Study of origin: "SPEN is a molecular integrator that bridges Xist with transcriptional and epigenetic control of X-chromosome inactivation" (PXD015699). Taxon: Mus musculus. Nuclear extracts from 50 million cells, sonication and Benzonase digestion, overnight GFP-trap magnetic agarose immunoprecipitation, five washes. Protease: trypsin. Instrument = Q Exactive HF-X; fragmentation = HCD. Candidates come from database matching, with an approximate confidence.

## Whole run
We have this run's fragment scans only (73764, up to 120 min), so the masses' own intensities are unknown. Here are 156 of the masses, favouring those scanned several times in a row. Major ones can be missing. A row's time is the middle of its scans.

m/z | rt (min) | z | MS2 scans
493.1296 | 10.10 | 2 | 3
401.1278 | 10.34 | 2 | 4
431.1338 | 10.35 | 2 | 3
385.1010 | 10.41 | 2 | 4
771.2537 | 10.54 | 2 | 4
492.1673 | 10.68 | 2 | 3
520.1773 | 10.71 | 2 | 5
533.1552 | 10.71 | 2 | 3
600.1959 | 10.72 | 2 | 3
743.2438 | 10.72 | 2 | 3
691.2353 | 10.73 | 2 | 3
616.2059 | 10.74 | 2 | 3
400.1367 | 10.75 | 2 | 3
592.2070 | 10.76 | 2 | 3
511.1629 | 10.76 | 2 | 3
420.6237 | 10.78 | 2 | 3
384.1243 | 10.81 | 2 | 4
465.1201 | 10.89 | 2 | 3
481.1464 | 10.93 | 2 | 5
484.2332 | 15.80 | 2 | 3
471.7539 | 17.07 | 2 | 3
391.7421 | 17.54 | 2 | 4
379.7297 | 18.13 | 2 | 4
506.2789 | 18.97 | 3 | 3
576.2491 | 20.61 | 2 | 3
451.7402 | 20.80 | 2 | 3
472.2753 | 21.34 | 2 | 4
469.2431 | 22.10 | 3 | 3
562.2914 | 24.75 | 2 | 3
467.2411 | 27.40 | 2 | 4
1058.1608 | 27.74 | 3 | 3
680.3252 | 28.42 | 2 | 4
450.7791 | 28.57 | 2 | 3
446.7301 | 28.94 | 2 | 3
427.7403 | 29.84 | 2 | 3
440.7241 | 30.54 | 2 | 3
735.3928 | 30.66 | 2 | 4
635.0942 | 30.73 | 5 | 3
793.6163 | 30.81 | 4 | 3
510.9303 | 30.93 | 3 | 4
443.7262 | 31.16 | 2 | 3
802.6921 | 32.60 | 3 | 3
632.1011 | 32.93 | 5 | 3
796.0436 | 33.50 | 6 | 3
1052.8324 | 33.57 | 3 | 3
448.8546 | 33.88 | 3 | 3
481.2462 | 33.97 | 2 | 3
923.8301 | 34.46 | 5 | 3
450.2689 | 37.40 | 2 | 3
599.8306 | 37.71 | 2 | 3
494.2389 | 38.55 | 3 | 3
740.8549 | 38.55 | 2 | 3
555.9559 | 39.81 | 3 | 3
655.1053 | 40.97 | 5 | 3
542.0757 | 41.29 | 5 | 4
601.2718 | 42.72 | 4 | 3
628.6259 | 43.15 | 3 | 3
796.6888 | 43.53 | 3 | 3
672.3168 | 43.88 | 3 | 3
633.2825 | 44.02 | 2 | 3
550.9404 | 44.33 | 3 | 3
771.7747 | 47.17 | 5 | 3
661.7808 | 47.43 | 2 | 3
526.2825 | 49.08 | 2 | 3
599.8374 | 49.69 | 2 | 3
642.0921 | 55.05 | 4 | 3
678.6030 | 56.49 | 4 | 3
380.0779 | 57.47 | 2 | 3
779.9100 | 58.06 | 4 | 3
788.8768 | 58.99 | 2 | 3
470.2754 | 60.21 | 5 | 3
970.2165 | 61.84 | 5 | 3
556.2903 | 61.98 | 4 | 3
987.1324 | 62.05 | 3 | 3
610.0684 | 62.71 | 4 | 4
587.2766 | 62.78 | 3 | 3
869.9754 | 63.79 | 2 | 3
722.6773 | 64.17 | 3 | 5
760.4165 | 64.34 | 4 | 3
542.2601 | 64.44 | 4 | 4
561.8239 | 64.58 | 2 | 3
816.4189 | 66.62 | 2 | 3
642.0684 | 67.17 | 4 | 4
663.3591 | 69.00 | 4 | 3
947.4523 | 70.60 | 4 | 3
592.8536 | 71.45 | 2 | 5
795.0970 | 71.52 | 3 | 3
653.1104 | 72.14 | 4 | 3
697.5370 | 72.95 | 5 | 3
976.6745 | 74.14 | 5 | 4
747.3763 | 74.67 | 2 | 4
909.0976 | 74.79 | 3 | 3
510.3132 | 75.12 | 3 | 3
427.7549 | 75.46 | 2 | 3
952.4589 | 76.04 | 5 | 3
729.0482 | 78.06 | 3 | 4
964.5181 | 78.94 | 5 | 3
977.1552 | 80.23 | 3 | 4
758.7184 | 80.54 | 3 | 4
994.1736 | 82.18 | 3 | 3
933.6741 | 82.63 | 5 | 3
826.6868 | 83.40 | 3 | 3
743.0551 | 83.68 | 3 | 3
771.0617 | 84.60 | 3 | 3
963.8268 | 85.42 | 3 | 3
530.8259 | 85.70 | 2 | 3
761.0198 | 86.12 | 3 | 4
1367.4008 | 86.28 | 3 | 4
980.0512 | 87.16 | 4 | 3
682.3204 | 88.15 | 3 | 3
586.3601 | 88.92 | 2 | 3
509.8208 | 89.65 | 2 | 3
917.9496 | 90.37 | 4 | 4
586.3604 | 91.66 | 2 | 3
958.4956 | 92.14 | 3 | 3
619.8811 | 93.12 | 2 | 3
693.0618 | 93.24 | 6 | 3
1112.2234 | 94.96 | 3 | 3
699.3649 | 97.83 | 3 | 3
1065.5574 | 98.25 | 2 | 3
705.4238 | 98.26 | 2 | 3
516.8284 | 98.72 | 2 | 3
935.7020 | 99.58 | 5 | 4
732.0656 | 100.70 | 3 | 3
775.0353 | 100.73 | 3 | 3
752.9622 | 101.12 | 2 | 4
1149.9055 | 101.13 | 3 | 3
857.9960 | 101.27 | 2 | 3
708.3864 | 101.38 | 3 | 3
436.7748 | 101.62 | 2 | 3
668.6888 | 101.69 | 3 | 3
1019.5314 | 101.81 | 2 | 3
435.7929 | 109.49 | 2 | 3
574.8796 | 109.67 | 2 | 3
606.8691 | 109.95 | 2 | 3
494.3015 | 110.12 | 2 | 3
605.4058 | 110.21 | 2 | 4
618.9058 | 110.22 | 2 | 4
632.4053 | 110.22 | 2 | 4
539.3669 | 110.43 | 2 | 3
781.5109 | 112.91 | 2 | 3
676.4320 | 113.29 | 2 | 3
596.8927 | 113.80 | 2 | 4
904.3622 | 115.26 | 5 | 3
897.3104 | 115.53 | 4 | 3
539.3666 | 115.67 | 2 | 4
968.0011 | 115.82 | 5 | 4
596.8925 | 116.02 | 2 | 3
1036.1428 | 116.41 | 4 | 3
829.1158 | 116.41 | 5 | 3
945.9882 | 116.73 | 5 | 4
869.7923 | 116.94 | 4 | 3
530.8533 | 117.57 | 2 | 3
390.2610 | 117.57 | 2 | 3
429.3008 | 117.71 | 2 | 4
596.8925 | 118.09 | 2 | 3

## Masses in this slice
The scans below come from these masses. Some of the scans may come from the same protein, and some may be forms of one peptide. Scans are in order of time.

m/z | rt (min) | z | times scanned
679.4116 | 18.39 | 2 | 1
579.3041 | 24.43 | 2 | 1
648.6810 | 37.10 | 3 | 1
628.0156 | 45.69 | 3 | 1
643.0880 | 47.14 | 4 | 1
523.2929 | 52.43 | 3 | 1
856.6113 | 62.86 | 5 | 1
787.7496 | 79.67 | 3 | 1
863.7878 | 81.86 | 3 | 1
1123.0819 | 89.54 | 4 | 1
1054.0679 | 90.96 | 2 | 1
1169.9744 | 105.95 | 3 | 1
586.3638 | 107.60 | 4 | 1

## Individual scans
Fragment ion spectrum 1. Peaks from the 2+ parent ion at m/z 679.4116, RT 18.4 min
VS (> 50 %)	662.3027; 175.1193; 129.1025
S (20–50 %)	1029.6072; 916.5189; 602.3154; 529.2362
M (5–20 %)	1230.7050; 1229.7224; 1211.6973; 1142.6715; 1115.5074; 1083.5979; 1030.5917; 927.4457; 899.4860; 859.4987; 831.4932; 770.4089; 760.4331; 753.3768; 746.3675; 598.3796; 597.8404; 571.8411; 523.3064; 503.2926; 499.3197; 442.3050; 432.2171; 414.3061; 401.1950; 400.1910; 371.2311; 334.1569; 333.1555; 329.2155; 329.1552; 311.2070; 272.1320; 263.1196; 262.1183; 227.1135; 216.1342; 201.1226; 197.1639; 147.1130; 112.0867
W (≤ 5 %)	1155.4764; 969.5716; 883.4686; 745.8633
Suggested sequence: KSILWNVLKQ[Deamidated]K
Posterior probability: 75%
Runners-up: KSILWN[Deamidated]VLKQK, probability 15%
These differ only in where the modification sits.
Protein: Serine/threonine-protein kinase ATR (Atr, Q9JKK8)
Fragment assignments (first sequence): 147.11 [y1+] | 916.52 [y7+] | 1029.61 [y8+] | 1142.67 [y9+] | 571.84 [y9++] | 1229.72 [y10+] | 216.13 [b2+] | 329.22 [b3+] | 442.31 [b4+] | 1211.70 [b10+] | 129.10 [y1-H2O+] | 499.32 [y4-H2O+] | 899.49 [y7-NH3+] | 311.21 [b3-H2O+] | 597.84 [b10-NH3++] | 414.31 [a4+]

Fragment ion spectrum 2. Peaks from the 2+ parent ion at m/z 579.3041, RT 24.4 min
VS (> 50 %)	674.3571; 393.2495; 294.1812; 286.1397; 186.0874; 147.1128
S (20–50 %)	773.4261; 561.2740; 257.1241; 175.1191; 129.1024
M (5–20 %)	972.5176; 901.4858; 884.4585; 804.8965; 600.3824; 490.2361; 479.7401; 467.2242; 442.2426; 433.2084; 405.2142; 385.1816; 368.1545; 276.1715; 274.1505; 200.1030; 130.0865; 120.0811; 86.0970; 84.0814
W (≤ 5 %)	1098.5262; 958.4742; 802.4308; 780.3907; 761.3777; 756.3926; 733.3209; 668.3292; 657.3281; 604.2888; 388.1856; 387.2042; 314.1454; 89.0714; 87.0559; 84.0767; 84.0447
Suggested sequence: ANAQVLANNSR
Posterior probability: 99%
Runners-up: none
Protein: U3 small nucleolar RNA-associated protein 25 homolog (Utp25, Q8BTT6)
Fragment assignments: 175.12 [y1+] | 490.24 [y4+] | 561.27 [y5+] | 674.36 [y6+] | 773.43 [y7+] | 901.49 [y8+] | 972.52 [y9+] | 186.09 [b2+] | 257.12 [b3+] | 385.18 [b4+] | 657.33 [y6-NH3+] | 756.39 [y7-NH3+] | 884.46 [y8-NH3+] | 442.24 [y8-H2O++] | 368.15 [b4-NH3+] | 467.22 [b5-NH3+] | 314.15 [internal-NAQ] | 84.04 [imm Q-NH3] | 86.10 [imm L/I] | 87.06 [imm N]

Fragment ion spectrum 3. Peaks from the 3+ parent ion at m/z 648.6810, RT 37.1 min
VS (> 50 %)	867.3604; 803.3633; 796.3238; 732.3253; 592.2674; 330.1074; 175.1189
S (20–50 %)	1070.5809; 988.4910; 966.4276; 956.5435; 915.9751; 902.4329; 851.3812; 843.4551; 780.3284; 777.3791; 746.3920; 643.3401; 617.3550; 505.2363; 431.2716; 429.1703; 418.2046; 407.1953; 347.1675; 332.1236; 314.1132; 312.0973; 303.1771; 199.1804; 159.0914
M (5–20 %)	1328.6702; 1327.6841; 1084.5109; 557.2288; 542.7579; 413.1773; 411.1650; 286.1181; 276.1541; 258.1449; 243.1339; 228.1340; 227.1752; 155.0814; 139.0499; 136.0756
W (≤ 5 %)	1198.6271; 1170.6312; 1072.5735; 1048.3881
Suggested sequence: ILERTETLNQEWKQR
Posterior probability: 99%
Runners-up: none
Protein: Histone-lysine N-methyltransferase EZH2 (Ezh2, Q61188)
Fragment assignments: 175.12 [y1+] | 303.18 [y2+] | 431.27 [y3+] | 617.36 [y4+] | 746.39 [y5+] | 988.49 [y7+] | 915.98 [y14++] | 227.18 [b2+] | 843.46 [b7+] | 956.54 [b8+] | 1070.58 [b9+] | 1327.68 [b11+] | 199.18 [a2+] | 159.09 [imm W]

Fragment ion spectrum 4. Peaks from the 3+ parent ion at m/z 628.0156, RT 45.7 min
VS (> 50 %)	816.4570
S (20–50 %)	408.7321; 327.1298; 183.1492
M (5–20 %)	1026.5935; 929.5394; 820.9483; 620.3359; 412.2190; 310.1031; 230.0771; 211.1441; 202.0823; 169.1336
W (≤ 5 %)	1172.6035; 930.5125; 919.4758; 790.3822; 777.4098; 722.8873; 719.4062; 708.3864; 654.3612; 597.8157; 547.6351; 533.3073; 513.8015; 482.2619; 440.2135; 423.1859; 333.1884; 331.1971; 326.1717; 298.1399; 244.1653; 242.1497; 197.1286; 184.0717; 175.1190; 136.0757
Suggested sequence: IQPVHIMTSVSSLRGTR
Posterior probability: 90%
Runners-up: none
Protein: Histone-lysine N-methyltransferase EZH2 (Ezh2, Q61188)
Fragment assignments: 175.12 [y1+] | 333.19 [y3+] | 597.82 [y11++] | 654.36 [y12++] | 722.89 [y13++] | 820.95 [y15++] | 547.64 [y15+++] | 242.15 [b2+]
Probable second peptide in the scan: NDPLPVSTVGTR [z=2] - 230.08 [b2+] | 327.13 [b3+] | 440.21 [b4+] | 533.31 [y5+] | 620.34 [y6+] | 719.41 [y7+] | 816.46 [y8+] | 929.54 [y9+] | 1026.59 [y10+]

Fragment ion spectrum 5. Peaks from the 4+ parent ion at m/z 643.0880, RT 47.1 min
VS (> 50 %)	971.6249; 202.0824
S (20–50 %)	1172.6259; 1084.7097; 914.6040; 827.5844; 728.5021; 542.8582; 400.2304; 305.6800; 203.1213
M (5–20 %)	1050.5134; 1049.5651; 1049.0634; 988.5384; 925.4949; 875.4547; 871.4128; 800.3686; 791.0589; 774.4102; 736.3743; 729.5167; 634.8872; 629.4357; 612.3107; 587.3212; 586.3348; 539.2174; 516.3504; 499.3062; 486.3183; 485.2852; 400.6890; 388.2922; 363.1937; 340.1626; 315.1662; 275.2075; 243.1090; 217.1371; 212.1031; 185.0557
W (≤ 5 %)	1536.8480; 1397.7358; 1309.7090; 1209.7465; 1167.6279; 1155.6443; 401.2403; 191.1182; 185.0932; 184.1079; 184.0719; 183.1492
Suggested sequence: VMNQPLNHVNLHPSITSTSVPQR
Posterior probability: 90%
Runners-up: none
Protein: WW domain-containing transcription regulator protein 1 (Wwtr1, Q9EPK5)
Fragment assignments: 400.23 [y3+] | 499.31 [y4+] | 586.33 [y5+] | 774.41 [y7+] | 875.45 [y8+] | 988.54 [y9+] | 1172.63 [y11+] | 1309.71 [y12+] | 1049.06 [y19++] | 1397.74 [b12+] | 203.12 [a2+] | 1049.57 [y19++ 13C]
Probable second peptide in the scan: SNLGSVVLQLKK [z=2] - 202.08 [b2+] | 275.21 [y2+] | 315.17 [b3+] | 388.29 [y3+] | 516.35 [y4+] | 629.44 [y5+] | 728.50 [y6+] | 914.60 [y8+] | 971.62 [y9+] | 1084.71 [y10+]

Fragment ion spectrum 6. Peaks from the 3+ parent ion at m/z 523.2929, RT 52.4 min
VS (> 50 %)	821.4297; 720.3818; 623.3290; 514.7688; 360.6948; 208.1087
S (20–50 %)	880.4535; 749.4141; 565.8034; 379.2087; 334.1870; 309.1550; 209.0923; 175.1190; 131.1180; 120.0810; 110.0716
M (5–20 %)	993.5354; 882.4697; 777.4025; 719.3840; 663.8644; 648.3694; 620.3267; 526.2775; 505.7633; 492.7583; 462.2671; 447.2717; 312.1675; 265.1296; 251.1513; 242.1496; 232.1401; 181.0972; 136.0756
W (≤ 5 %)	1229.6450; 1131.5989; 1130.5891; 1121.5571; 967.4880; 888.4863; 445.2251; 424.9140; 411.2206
Against scan 4, the neutral mass is about 314.17 Da lighter. Recurring here: that scan's b2+ and y1+. Shifted by that mass, divided by the ion's charge: scan 4's y13++ to 565.80 (y10++ here), y15++ to 663.86 (y12++ here).
Suggested sequence: IQPVHIMTSVSSLR
Posterior probability: 99%
Runners-up: none
Protein: Histone-lysine N-methyltransferase EZH2 (Ezh2, Q61188)
Fragment assignments: 175.12 [y1+] | 462.27 [y4+] | 648.37 [y6+] | 749.41 [y7+] | 880.45 [y8+] | 993.54 [y9+] | 1130.59 [y10+] | 565.80 [y10++] | 663.86 [y12++] | 242.15 [b2+] | 719.38 [y13-NH3++] | 334.19 [internal-PVH] | 447.27 [internal-PVHI] | 110.07 [imm H] | 1131.60 [y10+ 13C]
Probable second peptide in the scan: QPTPPFFGR [z=2] - 232.14 [y2+] | 379.21 [y3+] | 526.28 [y4+] | 623.33 [y5+] | 720.38 [y6+] | 821.43 [y7+]

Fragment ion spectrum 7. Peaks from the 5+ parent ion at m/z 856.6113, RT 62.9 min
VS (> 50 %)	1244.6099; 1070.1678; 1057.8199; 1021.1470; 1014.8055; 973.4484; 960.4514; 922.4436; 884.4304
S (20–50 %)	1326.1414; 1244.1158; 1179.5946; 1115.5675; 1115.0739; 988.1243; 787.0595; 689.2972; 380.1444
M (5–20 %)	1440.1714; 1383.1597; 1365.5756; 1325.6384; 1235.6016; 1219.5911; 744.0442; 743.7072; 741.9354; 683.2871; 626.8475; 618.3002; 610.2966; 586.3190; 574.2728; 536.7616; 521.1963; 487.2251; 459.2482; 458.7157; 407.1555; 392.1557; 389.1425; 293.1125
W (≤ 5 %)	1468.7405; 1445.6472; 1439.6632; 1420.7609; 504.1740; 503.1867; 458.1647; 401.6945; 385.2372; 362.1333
Suggested sequence: RFQGEYGSDPEERPPNLKRPEDYEAVFVGNIDDHFR
Posterior probability: 90%
Runners-up: none
Protein: U3 small nucleolar RNA-associated protein 25 homolog (Utp25, Q8BTT6)
Fragment assignments: 459.25 [y3+] | 574.27 [y4+] | 689.30 [y5+] | 401.69 [y6++] | 458.72 [y7++] | 973.45 [y8+] | 487.23 [y8++] | 536.76 [y9++] | 1219.59 [y10+] | 610.30 [y10++] | 618.30 [b5+]

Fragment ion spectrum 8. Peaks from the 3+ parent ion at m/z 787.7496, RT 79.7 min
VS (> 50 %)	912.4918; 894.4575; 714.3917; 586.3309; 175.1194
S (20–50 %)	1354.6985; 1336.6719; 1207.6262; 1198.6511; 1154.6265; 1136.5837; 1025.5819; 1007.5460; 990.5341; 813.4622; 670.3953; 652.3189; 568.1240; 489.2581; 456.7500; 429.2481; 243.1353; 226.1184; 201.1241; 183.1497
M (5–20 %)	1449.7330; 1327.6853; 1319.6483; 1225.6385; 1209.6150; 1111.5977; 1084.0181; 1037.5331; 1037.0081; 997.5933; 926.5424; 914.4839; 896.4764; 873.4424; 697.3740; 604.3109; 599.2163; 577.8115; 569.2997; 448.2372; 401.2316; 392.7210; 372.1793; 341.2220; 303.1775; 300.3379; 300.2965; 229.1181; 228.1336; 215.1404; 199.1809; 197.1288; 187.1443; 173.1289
Suggested sequence: SALRELNQIEAELNKYWQR
Posterior probability: 99%
Runners-up: none
Protein: Nucleoporin NUP188 (Nup188, Q6ZQH8)
Fragment assignments: 175.12 [y1+] | 303.18 [y2+] | 489.26 [y3+] | 652.32 [y4+] | 894.46 [y6+] | 1007.55 [y7+] | 1136.58 [y8+] | 1207.63 [y9+] | 604.31 [y9++] | 1336.67 [y10+] | 1449.73 [y11+] | 670.40 [b6+] | 392.72 [b7++] | 912.49 [b8+] | 456.75 [b8++] | 1025.58 [b9+] | 1154.63 [b10+] | 577.81 [b10++] | 1225.64 [b11+] | 1354.70 [b12+] | 990.53 [y7-NH3+] | 1319.65 [y10-NH3+] | 448.24 [b8-NH3++] | 569.30 [b10-NH3++] | 215.14 [internal-EL-CO] | 228.13 [internal-LN] | 243.14 [internal-EL]

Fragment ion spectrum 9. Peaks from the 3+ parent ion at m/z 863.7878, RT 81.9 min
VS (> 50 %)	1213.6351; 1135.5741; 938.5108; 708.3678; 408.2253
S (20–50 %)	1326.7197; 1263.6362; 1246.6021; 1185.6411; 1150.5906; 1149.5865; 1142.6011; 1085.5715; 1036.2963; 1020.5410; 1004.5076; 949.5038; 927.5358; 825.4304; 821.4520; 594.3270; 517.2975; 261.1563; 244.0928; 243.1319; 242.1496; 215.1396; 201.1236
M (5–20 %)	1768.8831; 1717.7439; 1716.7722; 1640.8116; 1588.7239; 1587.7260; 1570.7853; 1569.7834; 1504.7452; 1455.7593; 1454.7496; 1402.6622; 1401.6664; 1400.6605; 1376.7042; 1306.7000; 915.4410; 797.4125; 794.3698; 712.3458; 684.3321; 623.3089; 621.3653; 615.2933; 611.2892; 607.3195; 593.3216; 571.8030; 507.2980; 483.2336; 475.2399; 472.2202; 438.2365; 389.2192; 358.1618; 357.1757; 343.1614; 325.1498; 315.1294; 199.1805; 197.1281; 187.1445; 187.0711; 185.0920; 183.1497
Suggested sequence: YYRQTLLFGALQDAQINSVFNK
Posterior probability: 99%
Runners-up: none
Protein: U3 small nucleolar RNA-associated protein 25 homolog (Utp25, Q8BTT6)
Fragment assignments: 261.16 [y2+] | 408.23 [y3+] | 507.30 [y4+] | 594.33 [y5+] | 708.37 [y6+] | 821.45 [y7+] | 949.50 [y8+] | 1020.54 [y9+] | 1135.57 [y10+] | 1263.64 [y11+] | 1376.70 [y12+] | 483.23 [b3+] | 611.29 [b4+] | 712.35 [b5+] | 825.43 [b6+] | 938.51 [b7+] | 1085.57 [b8+] | 1142.60 [b9+] | 571.80 [b9++] | 1213.64 [b10+] | 607.32 [b10++] | 1326.72 [b11+] | 1569.78 [b13+] | 1640.81 [b14+] | 1768.88 [b15+] | 1246.60 [y11-NH3+] | 623.31 [y11-H2O++] | 1185.64 [a10+] | 187.07 [internal-DA] | 187.14 [internal-TL-CO] | 197.13 [internal-TL-H2O] | 215.14 [internal-TL] | 242.15 [internal-LQ] | 244.09 [internal-QD] | 315.13 [internal-QDA] | 357.18 [internal-LQD] | 389.22 [internal-LFGA] | 1570.79 [b13+ 13C]

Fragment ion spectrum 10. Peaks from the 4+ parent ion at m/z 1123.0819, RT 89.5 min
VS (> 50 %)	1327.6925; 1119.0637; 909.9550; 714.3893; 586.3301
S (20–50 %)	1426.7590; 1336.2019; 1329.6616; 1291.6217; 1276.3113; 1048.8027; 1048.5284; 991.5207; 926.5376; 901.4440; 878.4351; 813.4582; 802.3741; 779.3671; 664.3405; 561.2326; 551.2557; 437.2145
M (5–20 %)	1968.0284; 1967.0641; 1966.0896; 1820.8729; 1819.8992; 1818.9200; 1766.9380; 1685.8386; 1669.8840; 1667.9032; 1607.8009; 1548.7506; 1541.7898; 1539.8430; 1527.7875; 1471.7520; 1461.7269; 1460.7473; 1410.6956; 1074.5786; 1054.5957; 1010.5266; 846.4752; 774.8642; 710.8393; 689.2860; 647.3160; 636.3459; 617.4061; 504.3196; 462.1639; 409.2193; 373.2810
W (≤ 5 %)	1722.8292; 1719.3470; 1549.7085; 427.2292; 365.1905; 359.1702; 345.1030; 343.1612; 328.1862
Suggested sequence: no confident match

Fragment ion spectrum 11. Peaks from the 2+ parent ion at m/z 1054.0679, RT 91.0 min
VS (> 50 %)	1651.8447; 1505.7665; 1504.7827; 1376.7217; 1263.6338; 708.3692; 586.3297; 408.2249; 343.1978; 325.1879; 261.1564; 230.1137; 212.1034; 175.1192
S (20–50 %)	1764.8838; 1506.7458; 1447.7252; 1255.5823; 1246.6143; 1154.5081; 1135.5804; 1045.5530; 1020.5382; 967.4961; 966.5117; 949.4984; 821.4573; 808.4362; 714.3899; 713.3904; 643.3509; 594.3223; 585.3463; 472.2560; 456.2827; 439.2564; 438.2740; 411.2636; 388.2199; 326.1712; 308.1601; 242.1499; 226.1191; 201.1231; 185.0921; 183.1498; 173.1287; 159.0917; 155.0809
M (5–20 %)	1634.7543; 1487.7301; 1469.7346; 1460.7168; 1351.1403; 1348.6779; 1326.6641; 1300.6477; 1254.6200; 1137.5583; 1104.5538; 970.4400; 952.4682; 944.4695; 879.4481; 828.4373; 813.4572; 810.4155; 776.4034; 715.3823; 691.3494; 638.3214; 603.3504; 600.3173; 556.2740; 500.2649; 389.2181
Relative to scan 9, this peptide measures about 482.22 Da lighter. The peaks in common include scan 9's y3+, y5+, y6+, y7+, y9+, y10+, y11+ and y12+. Shifted by that mass: that scan's b7+ to 456.28 (b4+ here), b8+ to 603.35 (b5+ here).
Suggested sequence: QTLLFGALQDAQINSVFNK
Posterior probability: 99%
Runners-up: none
Protein: U3 small nucleolar RNA-associated protein 25 homolog (Utp25, Q8BTT6)
Fragment assignments: 261.16 [y2+] | 408.22 [y3+] | 594.32 [y5+] | 708.37 [y6+] | 821.46 [y7+] | 1020.54 [y9+] | 1135.58 [y10+] | 1263.63 [y11+] | 1376.72 [y12+] | 1504.78 [y14+] | 1651.84 [y15+] | 230.11 [b2+] | 343.20 [b3+] | 456.28 [b4+] | 603.35 [b5+] | 691.35 [y6-NH3+] | 1246.61 [y11-NH3+] | 715.38 [y13-H2O++] | 212.10 [b2-H2O+] | 325.19 [b3-H2O+] | 326.17 [b3-NH3+] | 438.27 [b4-H2O+] | 439.26 [b4-NH3+] | 585.35 [b5-H2O+] | 586.33 [b5-NH3+] | 643.35 [b6-NH3+] | 713.39 [b7-H2O+] | 714.39 [b7-NH3+] | 1045.55 [parent-NH3++] | 242.15 [internal-LQ] | 389.22 [internal-LFGA]

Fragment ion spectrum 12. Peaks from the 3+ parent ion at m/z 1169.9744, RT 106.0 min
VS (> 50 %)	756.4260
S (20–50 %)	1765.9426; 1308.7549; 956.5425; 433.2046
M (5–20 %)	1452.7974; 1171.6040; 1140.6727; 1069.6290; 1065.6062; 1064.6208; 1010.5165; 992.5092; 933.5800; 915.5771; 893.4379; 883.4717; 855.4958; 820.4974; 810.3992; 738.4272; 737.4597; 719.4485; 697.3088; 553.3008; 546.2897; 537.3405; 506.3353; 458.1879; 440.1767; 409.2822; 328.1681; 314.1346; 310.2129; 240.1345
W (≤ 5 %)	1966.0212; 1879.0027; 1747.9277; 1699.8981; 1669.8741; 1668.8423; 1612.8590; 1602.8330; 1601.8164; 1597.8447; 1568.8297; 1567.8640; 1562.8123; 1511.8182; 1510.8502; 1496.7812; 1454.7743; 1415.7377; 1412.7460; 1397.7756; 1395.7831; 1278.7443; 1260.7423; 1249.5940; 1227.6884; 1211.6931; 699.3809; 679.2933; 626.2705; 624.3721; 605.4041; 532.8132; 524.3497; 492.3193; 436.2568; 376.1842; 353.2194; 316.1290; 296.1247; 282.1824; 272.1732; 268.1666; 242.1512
Suggested sequence: TIPLVVQSLPMVYTSLPTDGSPAAITVPLIGGDGK
Posterior probability: 98%
Runners-up: none
Protein: Krueppel-like factor 8 (Klf8, Q8BLM0)
Fragment assignments: 376.18 [y4+] | 433.20 [y5+] | 546.29 [y6+] | 756.43 [y8+] | 855.50 [y9+] | 956.54 [y10+] | 1069.63 [y11+] | 1140.67 [y12+] | 1211.69 [y13+] | 1308.75 [y14+] | 1395.78 [y15+] | 1452.80 [y16+] | 1765.94 [y19+] | 883.47 [y19++] | 1879.00 [y20+] | 524.35 [b5+] | 1278.74 [b12+] | 738.43 [y8-H2O+] | 1747.93 [y19-H2O+] | 506.34 [b5-H2O+] | 605.40 [b6-H2O+] | 820.50 [b8-H2O+] | 933.58 [b9-H2O+] | 1260.74 [b12-H2O+] | 1612.86 [b15-NH3+] | 240.13 [internal-PAA] | 296.12 [internal-PTD-H2O] | 310.21 [internal-PLV] | 314.13 [internal-PTD] | 328.17 [internal-PMV] | 353.22 [internal-PAAI] | 409.28 [internal-PLVV] | 458.19 [internal-PTDGS] | 537.34 [internal-PLVVQ] | 553.30 [internal-PLIGGD] | 624.37 [internal-PLVVQS]

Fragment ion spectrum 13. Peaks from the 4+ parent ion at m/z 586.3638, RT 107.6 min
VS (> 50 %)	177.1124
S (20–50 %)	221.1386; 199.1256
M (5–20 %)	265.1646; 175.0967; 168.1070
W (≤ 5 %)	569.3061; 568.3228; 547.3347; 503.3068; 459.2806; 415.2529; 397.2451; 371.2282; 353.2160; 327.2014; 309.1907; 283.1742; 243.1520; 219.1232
Suggested sequence: none found

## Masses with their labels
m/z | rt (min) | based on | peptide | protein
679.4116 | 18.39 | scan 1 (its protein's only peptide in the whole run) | KSILWNVLKQ[Deamidated]K (site uncertain) | Atr (rests on one peptide)
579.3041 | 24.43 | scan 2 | ANAQVLANNSR | Utp25
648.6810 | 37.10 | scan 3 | ILERTETLNQEWKQR | Ezh2
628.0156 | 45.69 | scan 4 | IQPVHIMTSVSSLRGTR | Ezh2
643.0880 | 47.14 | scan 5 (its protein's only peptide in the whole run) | VMNQPLNHVNLHPSITSTSVPQR | Wwtr1 (rests on one peptide)
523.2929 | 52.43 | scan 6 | IQPVHIMTSVSSLR | Ezh2
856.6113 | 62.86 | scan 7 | RFQGEYGSDPEERPPNLKRPEDYEAVFVGNIDDHFR | Utp25
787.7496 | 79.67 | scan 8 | SALRELNQIEAELNKYWQR | Nup188
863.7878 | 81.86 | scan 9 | YYRQTLLFGALQDAQINSVFNK | Utp25
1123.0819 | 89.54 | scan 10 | no label | -
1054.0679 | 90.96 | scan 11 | QTLLFGALQDAQINSVFNK | Utp25
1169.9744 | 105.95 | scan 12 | TIPLVVQSLPMVYTSLPTDGSPAAITVPLIGGDGK | Klf8
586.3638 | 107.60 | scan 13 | no label | -

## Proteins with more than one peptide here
- Scans 2, 7, 9 and 11: 4 peptides of U3 small nucleolar RNA-associated protein 25 homolog (Utp25, Q8BTT6). These scans cover residues 337-347, 407-442 and 543-564 of its 772 residues.
- Scans 3, 4 and 6: 3 peptides of Histone-lysine N-methyltransferase EZH2 (Ezh2, Q61188). These scans cover residues 49-63 and 65-81 of its 746 residues.